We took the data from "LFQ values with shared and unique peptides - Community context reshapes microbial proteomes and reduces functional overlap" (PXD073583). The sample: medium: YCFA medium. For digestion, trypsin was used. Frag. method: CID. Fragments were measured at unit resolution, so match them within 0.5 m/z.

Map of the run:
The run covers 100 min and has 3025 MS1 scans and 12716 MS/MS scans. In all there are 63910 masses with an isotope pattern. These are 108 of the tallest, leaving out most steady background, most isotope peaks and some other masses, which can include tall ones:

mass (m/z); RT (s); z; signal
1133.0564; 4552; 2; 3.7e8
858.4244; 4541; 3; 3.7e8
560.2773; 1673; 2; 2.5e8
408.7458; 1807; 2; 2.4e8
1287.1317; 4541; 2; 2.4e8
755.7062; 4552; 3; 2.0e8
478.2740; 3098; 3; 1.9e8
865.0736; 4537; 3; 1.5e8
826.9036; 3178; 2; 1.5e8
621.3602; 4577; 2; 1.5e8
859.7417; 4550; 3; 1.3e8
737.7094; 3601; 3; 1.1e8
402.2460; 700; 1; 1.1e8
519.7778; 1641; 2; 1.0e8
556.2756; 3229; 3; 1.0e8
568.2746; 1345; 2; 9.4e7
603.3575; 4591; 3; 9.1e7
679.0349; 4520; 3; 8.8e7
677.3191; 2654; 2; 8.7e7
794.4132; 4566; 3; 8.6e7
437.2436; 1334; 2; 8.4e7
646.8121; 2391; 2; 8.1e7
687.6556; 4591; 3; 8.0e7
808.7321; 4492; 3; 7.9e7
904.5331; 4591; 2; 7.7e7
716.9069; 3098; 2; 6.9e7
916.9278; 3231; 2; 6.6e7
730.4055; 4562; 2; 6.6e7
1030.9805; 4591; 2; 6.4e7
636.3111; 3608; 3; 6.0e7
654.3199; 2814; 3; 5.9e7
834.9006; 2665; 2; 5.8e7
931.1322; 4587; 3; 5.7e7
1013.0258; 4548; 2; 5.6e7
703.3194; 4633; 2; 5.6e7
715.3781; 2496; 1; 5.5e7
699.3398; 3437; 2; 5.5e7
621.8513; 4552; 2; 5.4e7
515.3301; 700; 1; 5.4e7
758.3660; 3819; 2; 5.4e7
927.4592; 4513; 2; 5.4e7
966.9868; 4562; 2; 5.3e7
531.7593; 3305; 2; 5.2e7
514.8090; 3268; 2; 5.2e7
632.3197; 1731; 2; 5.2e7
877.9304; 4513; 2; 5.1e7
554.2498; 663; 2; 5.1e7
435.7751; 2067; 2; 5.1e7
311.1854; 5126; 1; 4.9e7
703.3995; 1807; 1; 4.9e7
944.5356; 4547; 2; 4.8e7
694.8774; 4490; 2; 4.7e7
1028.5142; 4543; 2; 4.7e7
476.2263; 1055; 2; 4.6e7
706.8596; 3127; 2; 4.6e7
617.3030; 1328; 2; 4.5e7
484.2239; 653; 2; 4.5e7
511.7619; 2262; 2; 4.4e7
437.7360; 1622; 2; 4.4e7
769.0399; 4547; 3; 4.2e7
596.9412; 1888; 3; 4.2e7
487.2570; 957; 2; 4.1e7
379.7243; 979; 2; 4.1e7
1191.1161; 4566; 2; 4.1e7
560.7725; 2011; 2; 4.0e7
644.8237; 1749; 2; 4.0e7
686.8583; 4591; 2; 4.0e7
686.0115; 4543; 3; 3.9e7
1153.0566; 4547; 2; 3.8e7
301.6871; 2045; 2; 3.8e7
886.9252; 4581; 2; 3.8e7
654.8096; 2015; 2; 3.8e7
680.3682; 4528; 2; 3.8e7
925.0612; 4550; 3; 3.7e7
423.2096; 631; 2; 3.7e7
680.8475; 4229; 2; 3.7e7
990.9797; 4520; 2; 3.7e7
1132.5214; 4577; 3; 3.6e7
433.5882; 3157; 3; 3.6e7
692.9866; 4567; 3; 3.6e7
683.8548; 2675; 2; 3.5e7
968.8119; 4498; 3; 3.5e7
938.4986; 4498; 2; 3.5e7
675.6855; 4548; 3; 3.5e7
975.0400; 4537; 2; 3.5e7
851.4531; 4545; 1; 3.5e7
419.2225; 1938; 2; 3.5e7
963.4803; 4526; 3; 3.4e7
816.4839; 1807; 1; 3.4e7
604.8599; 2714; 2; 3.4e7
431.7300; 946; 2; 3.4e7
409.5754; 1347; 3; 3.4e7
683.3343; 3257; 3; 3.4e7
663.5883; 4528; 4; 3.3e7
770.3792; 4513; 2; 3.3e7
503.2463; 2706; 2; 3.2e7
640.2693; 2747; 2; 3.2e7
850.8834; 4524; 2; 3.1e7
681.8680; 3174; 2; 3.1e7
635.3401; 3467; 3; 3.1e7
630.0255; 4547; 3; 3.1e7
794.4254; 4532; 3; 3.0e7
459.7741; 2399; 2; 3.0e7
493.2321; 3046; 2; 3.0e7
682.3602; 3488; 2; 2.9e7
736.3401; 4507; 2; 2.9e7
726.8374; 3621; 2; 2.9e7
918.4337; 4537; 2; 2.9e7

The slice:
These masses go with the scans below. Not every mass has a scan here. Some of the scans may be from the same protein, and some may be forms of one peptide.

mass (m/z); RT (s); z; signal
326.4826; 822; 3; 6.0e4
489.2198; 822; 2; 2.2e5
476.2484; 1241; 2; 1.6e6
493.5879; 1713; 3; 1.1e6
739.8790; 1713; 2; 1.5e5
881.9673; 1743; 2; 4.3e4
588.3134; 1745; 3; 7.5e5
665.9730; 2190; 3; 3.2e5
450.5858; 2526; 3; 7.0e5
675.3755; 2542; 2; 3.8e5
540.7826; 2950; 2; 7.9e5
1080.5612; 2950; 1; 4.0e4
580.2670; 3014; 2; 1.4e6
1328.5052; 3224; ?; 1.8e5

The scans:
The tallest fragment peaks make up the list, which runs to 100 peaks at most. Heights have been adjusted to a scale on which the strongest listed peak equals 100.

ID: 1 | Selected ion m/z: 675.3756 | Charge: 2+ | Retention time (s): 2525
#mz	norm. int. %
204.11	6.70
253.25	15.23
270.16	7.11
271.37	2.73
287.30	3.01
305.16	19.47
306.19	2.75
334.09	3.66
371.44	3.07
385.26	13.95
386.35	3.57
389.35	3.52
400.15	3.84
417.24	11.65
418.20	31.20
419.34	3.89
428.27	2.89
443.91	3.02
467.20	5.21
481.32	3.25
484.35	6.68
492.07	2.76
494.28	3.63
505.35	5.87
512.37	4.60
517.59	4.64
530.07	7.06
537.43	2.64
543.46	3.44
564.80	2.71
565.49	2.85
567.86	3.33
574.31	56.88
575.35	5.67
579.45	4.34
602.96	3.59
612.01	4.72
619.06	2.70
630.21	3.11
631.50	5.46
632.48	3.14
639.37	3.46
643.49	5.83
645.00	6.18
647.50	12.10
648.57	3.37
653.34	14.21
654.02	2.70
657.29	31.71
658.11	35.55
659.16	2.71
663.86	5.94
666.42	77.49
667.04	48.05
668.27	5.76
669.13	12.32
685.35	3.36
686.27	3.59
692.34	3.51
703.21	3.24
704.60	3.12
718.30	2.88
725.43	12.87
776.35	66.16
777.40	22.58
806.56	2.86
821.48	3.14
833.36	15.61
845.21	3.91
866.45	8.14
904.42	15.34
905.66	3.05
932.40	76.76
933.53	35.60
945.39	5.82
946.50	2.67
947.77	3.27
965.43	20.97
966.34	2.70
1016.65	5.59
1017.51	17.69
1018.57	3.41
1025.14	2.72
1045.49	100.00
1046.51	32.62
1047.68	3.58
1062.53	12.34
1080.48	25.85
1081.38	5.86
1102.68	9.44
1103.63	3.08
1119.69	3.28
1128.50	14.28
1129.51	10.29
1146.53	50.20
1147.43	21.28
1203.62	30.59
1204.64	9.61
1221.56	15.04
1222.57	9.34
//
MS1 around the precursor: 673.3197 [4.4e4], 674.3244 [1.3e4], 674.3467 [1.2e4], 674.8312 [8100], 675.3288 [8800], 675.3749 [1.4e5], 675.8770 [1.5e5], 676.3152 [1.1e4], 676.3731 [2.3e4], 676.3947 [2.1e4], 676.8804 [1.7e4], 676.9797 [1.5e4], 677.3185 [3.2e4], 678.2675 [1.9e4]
Sequences that fit:
  IRDVYEGVLTGK - very high, 99%
Source protein: Glutamate dehydrogenase (SAMN02745229_00606, A0A1M5TS11, Butyrivibrio fibrisolvens)
Assigned peaks: 1045.49 is b9 | 666.42 is parent-H2O^2 | 932.40 is b8 | 776.35 is b6 | 574.31 is y6 | 1146.53 is b10 | 933.53 is b8 13C | 1046.51 is b9 13C | 418.20 is y4 | 1203.62 is b11 | 1080.48 is y10 | 777.40 is b6 13C | 1147.43 is b10 13C | 965.43 is y9 | 305.16 is y3 | 1017.51 is a9 | 833.36 is b7 | 904.42 is a8 | 253.25 is b2-NH3 | 1128.50 is b10-H2O | 385.26 is b3 | 1062.53 is y10-H2O | 417.24 is b7^2 | 1204.64 is b11 13C | 866.45 is y8 | 270.16 is b2 | 204.11 is y2 | 484.35 is b4 | 1081.38 is y10 13C | 575.35 is y6 13C | 467.20 is b4-NH3 | 419.34 is y4 13C | 400.15 is y4-H2O | 386.35 is b3 13C | 685.35 is y7-H2O | 630.21 is b5-NH3 | 966.34 is y9 13C

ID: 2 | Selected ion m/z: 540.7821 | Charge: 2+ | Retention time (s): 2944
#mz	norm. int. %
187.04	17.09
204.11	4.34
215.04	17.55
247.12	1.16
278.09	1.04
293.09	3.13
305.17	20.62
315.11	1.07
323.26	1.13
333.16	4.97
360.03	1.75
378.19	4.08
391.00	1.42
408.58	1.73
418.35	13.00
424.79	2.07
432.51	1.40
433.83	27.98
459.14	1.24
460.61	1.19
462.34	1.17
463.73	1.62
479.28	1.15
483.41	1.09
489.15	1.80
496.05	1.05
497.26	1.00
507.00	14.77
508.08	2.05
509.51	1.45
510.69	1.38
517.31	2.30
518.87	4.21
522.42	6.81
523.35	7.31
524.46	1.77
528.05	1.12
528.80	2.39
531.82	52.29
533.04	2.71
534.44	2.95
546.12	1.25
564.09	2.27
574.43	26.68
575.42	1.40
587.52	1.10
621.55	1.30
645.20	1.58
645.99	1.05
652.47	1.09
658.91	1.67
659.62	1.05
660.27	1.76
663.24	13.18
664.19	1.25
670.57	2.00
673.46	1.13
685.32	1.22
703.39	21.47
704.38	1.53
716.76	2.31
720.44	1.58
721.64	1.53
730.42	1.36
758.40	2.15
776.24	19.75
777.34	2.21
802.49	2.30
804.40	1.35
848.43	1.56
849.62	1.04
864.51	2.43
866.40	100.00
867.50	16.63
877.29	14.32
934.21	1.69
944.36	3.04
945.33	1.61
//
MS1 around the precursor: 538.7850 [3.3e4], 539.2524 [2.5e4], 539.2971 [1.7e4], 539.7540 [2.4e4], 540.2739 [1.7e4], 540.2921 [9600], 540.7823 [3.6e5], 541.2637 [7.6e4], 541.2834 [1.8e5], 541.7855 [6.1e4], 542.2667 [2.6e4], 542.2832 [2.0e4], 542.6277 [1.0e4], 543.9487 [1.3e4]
Relative to scan 1, this peptide measures about 269.19 Da lighter. Shared peaks include scan 1's y2, y3, y4, y6 and y8. Shifted by that mass: scan 1's b4 to 215.04 (b2 here), b6 to 507.00 (b4 here), b7 to 564.09 (b5 here), b8 to 663.24 (b6 here), b9 to 776.24 (b7 here).
Sequences that fit:
  DVYEGVLTGK - very high, 99%
Source protein: Glutamate dehydrogenase (SAMN02745229_00606, A0A1M5TS11, Butyrivibrio fibrisolvens)
Assigned peaks: 866.40 is y8 | 531.82 is parent-H2O^2 | 433.83 is y8^2 | 574.43 is y6 | 703.39 is y7 | 305.17 is y3 | 776.24 is b7 | 215.04 is b2 | 187.04 is a2 or y2-NH3 | 867.50 is y8 13C | 507.00 is b4 | 877.29 is b8 | 663.24 is b6 | 418.35 is y4 | 204.11 is y2 | 378.19 is b3 | 517.31 is y5 | 564.09 is b5 | 777.34 is b7 13C | 758.40 is b7-H2O | 424.79 is y8-H2O^2 | 508.08 is b4 13C | 704.38 is y7 13C | 575.42 is y6 13C | 664.19 is b6 13C

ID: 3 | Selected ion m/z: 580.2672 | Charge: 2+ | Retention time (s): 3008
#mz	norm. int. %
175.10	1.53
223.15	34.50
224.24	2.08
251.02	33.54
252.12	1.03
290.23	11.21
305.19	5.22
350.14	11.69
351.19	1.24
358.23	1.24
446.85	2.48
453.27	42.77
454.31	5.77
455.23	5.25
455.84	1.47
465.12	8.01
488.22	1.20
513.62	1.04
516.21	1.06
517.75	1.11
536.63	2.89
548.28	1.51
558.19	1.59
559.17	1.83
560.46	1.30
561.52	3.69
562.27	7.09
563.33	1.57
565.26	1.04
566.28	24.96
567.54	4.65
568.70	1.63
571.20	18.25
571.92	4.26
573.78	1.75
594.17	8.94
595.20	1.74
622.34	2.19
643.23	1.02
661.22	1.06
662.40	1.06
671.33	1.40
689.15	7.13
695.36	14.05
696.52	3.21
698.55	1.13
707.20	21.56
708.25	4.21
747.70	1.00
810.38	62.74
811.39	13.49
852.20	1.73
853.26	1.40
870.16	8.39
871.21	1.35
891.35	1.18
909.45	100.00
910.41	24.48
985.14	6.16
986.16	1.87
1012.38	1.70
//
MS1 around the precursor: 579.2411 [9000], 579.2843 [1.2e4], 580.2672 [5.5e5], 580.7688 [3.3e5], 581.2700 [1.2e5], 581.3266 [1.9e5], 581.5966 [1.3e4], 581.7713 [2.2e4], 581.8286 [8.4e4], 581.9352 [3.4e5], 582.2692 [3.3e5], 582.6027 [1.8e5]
Sequences that fit:
  SYVDEIYDR - very high, 99%
Source protein: Glutamate dehydrogenase (SAMN02745229_00606, A0A1M5TS11, Butyrivibrio fibrisolvens)
Assigned peaks: 909.45 is y7 | 810.38 is y6 | 453.27 is y3 | 223.15 is a2 | 251.02 is b2 | 566.28 is y4 | 910.41 is y7 13C | 707.20 is b6 | 571.20 is parent-H2O^2 | 695.36 is y5 | 811.39 is y6 13C | 350.14 is b3 | 290.23 is y2 | 594.17 is b5 | 870.16 is b7 | 465.12 is b4 | 689.15 is b6-H2O | 985.14 is b8 | 454.31 is y3 13C | 708.25 is b6 13C | 696.52 is y5 13C | 536.63 is y8^2 | 986.16 is b8 13C | 595.20 is b5 13C | 871.21 is b7 13C | 351.19 is b3 13C

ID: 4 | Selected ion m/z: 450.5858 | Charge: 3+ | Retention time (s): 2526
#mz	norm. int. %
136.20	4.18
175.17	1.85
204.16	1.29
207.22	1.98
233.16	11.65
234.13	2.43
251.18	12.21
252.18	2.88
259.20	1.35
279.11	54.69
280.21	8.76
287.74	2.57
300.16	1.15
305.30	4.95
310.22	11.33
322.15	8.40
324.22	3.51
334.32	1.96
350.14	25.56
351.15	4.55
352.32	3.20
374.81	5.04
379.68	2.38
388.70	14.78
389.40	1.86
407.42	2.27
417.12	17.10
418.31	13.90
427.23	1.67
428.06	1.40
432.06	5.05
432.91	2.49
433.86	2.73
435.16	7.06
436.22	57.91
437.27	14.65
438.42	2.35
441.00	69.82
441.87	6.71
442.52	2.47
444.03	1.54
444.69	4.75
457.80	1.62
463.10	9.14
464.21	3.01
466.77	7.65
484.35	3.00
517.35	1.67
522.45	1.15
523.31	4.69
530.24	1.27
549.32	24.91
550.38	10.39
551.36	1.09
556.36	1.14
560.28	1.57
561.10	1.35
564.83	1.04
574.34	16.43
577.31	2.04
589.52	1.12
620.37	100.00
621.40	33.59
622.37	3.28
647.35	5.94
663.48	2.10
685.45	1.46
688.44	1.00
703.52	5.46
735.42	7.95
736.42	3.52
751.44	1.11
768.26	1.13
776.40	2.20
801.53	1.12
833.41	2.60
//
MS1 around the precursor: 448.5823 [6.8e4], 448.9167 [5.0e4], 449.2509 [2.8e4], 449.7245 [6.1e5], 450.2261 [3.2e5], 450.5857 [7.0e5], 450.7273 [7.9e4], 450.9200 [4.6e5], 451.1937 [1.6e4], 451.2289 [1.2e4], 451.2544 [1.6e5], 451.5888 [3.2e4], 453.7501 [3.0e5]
Same neutral mass as scan 1, at another charge and at about the same time. The peaks in common include that scan's b4, b6, b7, b7^2, y3 and y6.
Sequences that fit:
  IRDVYEGVLTGK - very high, 99%
Source protein: Glutamate dehydrogenase (SAMN02745229_00606, A0A1M5TS11, Butyrivibrio fibrisolvens)
Assigned peaks: 417.12 is b7^2 | 574.34 is y6 | 388.70 is b6^2 | 466.77 is b8^2 | 647.35 is b5 | 703.52 is y7 | 305.30 is y3 | 523.31 is b9^2 | 484.35 is b4 | 433.86 is y8^2 | 833.41 is b7 | 287.74 is y6^2 | 776.40 is b6

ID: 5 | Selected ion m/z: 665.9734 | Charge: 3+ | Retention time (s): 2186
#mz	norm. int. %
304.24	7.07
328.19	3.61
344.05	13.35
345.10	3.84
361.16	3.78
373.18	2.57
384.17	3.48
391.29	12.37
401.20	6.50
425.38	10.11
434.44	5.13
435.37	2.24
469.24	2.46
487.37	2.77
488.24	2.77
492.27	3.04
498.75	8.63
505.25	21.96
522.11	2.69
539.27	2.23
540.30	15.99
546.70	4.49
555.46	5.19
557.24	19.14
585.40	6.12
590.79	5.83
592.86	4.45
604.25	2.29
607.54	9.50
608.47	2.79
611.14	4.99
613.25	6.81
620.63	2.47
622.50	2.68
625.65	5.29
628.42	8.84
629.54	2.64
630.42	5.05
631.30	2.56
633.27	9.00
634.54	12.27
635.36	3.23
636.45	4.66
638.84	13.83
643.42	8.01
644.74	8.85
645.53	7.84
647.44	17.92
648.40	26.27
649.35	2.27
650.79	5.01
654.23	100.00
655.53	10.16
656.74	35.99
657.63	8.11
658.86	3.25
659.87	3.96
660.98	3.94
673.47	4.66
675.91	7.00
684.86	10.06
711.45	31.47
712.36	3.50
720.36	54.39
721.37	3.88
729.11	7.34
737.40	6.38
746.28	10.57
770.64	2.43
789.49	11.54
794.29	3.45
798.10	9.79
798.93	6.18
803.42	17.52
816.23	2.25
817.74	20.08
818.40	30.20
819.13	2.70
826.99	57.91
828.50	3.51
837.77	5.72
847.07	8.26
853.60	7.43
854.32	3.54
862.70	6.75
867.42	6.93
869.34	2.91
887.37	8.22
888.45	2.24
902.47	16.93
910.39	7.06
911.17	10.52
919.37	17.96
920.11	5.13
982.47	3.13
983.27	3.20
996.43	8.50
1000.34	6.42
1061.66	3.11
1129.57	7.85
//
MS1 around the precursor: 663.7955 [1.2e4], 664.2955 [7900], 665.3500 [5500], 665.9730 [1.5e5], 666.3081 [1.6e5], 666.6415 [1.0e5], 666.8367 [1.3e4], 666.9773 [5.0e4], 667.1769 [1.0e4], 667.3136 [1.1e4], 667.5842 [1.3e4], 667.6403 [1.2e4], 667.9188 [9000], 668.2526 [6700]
Sequences that fit:
  ASNAGGVATSALEM(ox)SQNSER - very high, 99%
Source protein: Glutamate dehydrogenase (SAMN02745229_00606, A0A1M5TS11, Butyrivibrio fibrisolvens)
Assigned peaks: 826.99 is y16^2 | 720.36 is y6 | 711.45 is b9-H2O or y13-H2O^2 | 505.25 is y4 | 557.24 is b7 | 919.37 is y18^2 | 803.42 is b17^2 | 902.47 is b19-H2O^2 | 540.30 is b7-NH3 | 638.84 is b14^2 | 344.05 is b4 | 391.29 is y3 | 634.54 is y11^2 | 789.49 is y15-H2O^2 | 746.28 is b16^2 | 684.86 is y12^2 | 633.27 is y5 | 628.42 is b8 | 498.75 is y8^2 | 996.43 is y8 | 847.07 is b18^2 | 887.37 is b11 | 1129.57 is b13 | 304.24 is y2 | 867.42 is y7 | 401.20 is b5 | 590.79 is y10^2 | 721.37 is y6 13C | 384.17 is b5-NH3 | 629.54 is b8 13C | 888.45 is b11 13C | 539.27 is b7-H2O

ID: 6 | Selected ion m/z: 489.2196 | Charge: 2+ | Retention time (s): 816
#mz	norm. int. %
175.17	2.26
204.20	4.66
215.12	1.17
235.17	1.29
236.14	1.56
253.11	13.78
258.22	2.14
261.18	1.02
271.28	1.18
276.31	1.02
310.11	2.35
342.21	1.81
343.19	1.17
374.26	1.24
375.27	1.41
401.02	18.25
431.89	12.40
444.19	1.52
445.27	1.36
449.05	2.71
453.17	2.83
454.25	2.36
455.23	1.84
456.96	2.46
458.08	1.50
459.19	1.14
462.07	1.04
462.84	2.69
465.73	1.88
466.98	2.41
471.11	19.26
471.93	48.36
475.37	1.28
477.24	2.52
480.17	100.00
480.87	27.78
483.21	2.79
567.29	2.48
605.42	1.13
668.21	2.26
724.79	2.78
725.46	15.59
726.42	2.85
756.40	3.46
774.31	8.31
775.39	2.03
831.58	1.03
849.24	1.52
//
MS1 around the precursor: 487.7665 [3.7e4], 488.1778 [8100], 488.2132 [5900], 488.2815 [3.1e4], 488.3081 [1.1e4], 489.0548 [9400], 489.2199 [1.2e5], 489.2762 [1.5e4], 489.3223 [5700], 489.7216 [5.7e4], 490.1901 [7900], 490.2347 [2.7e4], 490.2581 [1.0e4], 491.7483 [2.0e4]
Sequences that fit:
  DHGTSFEGK - very high, 99%
Source protein: Glutamate dehydrogenase (SAMN02745229_00606, A0A1M5TS11, Butyrivibrio fibrisolvens)
Assigned peaks: 725.46 is y7 | 253.11 is b2 | 431.89 is y8^2 | 774.31 is b7 | 204.20 is y2 | 756.40 is b7-H2O | 726.42 is y7 13C | 567.29 is y5 | 310.11 is b3 | 668.21 is y6 | 775.39 is b7 13C

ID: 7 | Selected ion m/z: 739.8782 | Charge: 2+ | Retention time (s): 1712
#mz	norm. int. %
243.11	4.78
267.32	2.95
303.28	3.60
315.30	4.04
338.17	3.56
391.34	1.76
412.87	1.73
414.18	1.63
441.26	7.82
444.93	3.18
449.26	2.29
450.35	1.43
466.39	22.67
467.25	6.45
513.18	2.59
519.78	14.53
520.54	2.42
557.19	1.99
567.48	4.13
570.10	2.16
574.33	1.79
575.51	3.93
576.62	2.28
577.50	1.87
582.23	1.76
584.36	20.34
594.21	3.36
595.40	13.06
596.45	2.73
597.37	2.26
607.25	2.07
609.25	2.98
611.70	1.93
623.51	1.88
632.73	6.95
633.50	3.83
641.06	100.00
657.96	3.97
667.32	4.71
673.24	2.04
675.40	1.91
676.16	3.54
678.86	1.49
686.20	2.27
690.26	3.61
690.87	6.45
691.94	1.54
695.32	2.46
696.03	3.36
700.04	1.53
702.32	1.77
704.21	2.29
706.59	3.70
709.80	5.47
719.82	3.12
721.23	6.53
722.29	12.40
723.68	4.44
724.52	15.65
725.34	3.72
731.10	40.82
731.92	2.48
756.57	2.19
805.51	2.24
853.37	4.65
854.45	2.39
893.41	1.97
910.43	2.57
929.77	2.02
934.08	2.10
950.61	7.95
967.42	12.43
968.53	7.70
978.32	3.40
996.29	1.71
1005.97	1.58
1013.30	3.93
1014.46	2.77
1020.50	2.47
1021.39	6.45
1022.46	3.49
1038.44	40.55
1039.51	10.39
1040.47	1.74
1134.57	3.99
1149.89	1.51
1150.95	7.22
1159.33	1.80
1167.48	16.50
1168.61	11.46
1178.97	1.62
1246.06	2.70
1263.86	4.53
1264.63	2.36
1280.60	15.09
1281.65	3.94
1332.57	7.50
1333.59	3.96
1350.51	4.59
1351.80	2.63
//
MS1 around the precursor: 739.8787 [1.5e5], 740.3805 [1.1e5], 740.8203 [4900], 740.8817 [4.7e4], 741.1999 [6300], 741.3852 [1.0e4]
Sequences that fit:
  VVIEANEEEYRK - very high, 99%
Source protein: Glutamate dehydrogenase (SAMN02745229_00606, A0A1M5TS11, Butyrivibrio fibrisolvens)
Assigned peaks: 641.06 is y10^2 | 731.10 is parent-H2O^2 | 1038.44 is y8 | 466.39 is y3 | 584.36 is y9^2 | 1167.48 is y9 | 724.52 is y5 | 1280.60 is y10 | 519.78 is y8^2 | 595.40 is y4 | 967.42 is y7 | 1168.61 is y9 13C | 1039.51 is y8 13C | 441.26 is b4 | 968.53 is y7 13C | 1332.57 is b11 | 467.25 is y3 13C | 853.37 is y6 | 1333.59 is b11 13C | 1281.65 is y10 13C | 725.34 is y5 13C | 303.28 is y2 | 609.25 is b6-NH3 | 596.45 is y4 13C | 1020.50 is y8-H2O | 854.45 is y6 13C | 449.26 is y3-NH3

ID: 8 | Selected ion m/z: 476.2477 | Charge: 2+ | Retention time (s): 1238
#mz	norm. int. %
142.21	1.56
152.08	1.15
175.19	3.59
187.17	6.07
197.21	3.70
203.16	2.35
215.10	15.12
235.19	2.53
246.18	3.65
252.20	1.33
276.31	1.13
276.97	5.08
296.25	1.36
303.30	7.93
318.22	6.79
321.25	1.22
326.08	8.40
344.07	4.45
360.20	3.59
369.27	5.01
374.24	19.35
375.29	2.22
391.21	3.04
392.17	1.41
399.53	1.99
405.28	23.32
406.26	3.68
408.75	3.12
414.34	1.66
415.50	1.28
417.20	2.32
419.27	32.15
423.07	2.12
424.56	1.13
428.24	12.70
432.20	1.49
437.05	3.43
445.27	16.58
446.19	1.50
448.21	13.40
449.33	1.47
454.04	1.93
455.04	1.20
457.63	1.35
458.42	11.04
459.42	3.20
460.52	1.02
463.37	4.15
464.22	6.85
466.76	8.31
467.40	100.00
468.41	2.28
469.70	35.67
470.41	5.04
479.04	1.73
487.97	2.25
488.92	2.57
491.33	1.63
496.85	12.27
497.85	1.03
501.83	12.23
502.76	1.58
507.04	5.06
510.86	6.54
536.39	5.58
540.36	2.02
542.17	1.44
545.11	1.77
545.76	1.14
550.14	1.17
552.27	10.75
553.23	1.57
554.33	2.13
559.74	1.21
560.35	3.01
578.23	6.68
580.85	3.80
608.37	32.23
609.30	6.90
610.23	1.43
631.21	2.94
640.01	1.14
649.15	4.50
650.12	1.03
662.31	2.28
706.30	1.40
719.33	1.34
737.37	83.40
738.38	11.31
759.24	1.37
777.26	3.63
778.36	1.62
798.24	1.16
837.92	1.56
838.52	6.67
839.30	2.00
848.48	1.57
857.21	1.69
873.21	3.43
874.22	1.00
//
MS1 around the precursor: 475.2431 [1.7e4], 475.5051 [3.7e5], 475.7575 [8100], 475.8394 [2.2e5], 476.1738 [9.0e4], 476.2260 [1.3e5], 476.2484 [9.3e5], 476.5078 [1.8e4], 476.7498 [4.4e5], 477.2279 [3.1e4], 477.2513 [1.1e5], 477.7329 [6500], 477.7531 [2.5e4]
Sequences that fit:
  LTEYAAQR - very high, 99%
Source protein: Glutamate dehydrogenase (SAMN02745229_00606, A0A1M5TS11, Butyrivibrio fibrisolvens)
Assigned peaks: 467.40 is parent-H2O^2 | 737.37 is y6 | 608.37 is y5 | 374.24 is y3 | 445.27 is y4 | 215.10 is b2 | 428.24 is y4-NH3 | 738.38 is y6 13C | 326.08 is b3-H2O | 303.30 is y2 | 609.30 is y5 13C | 578.23 is b5 | 838.52 is y7 | 187.17 is a2 | 197.21 is b2-H2O | 175.19 is y1 | 560.35 is b5-H2O | 375.29 is y3 13C | 446.19 is y4 13C

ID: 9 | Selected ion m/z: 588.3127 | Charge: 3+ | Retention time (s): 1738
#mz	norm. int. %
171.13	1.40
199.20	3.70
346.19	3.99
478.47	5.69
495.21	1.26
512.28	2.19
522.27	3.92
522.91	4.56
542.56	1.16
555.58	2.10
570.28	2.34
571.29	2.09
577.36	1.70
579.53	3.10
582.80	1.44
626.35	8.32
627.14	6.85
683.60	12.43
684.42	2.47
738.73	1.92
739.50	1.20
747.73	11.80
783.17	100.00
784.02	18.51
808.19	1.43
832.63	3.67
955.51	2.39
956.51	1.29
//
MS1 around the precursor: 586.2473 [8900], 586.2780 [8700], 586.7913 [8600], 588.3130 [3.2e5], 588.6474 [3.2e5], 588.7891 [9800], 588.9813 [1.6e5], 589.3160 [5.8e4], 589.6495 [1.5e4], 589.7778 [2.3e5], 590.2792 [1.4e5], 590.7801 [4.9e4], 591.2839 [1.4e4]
Sequences that fit:
  VVAQNPAQPEFHQAVK - very high, 99%
Source protein: Glutamate dehydrogenase (SAMN02745229_00606, A0A1M5TS11, Butyrivibrio fibrisolvens)
Assigned peaks: 783.17 is y14^2 | 683.60 is y12^2 | 747.73 is y13^2 | 626.35 is y11^2 | 478.47 is y8^2 | 522.27 is y14^3 | 199.20 is b2 | 832.63 is y15^2 | 955.51 is y8 | 512.28 is b5 | 555.58 is y15^3 | 956.51 is y8 13C

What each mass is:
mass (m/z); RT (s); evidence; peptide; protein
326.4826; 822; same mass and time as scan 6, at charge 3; DHGTSFEGK; Glutamate dehydrogenase (A0A1M5TS11)
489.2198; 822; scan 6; DHGTSFEGK; Glutamate dehydrogenase (A0A1M5TS11)
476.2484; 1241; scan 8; LTEYAAQR; Glutamate dehydrogenase (A0A1M5TS11)
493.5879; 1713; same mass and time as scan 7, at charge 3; VVIEANEEEYRK; Glutamate dehydrogenase (A0A1M5TS11)
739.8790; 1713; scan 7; VVIEANEEEYRK; Glutamate dehydrogenase (A0A1M5TS11)
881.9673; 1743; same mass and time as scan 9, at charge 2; VVAQNPAQPEFHQAVK; Glutamate dehydrogenase (A0A1M5TS11)
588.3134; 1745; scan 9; VVAQNPAQPEFHQAVK; Glutamate dehydrogenase (A0A1M5TS11)
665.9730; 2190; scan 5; ASNAGGVATSALEM(ox)SQNSER; Glutamate dehydrogenase (A0A1M5TS11)
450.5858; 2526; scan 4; IRDVYEGVLTGK; Glutamate dehydrogenase (A0A1M5TS11)
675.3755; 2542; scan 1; IRDVYEGVLTGK; Glutamate dehydrogenase (A0A1M5TS11)
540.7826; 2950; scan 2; DVYEGVLTGK; Glutamate dehydrogenase (A0A1M5TS11)
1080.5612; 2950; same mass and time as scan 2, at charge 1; DVYEGVLTGK; Glutamate dehydrogenase (A0A1M5TS11)
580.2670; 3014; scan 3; SYVDEIYDR; Glutamate dehydrogenase (A0A1M5TS11)
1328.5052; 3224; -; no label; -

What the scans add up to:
- Scans 1, 2, 3, 4, 5, 6, 7, 8 and 9: 8 peptides of Glutamate dehydrogenase (SAMN02745229_00606, A0A1M5TS11, Butyrivibrio fibrisolvens). These scans cover residues 2-26, 34-45, 184-195, 223-231, 288-295 and 371-390 of its 448 residues.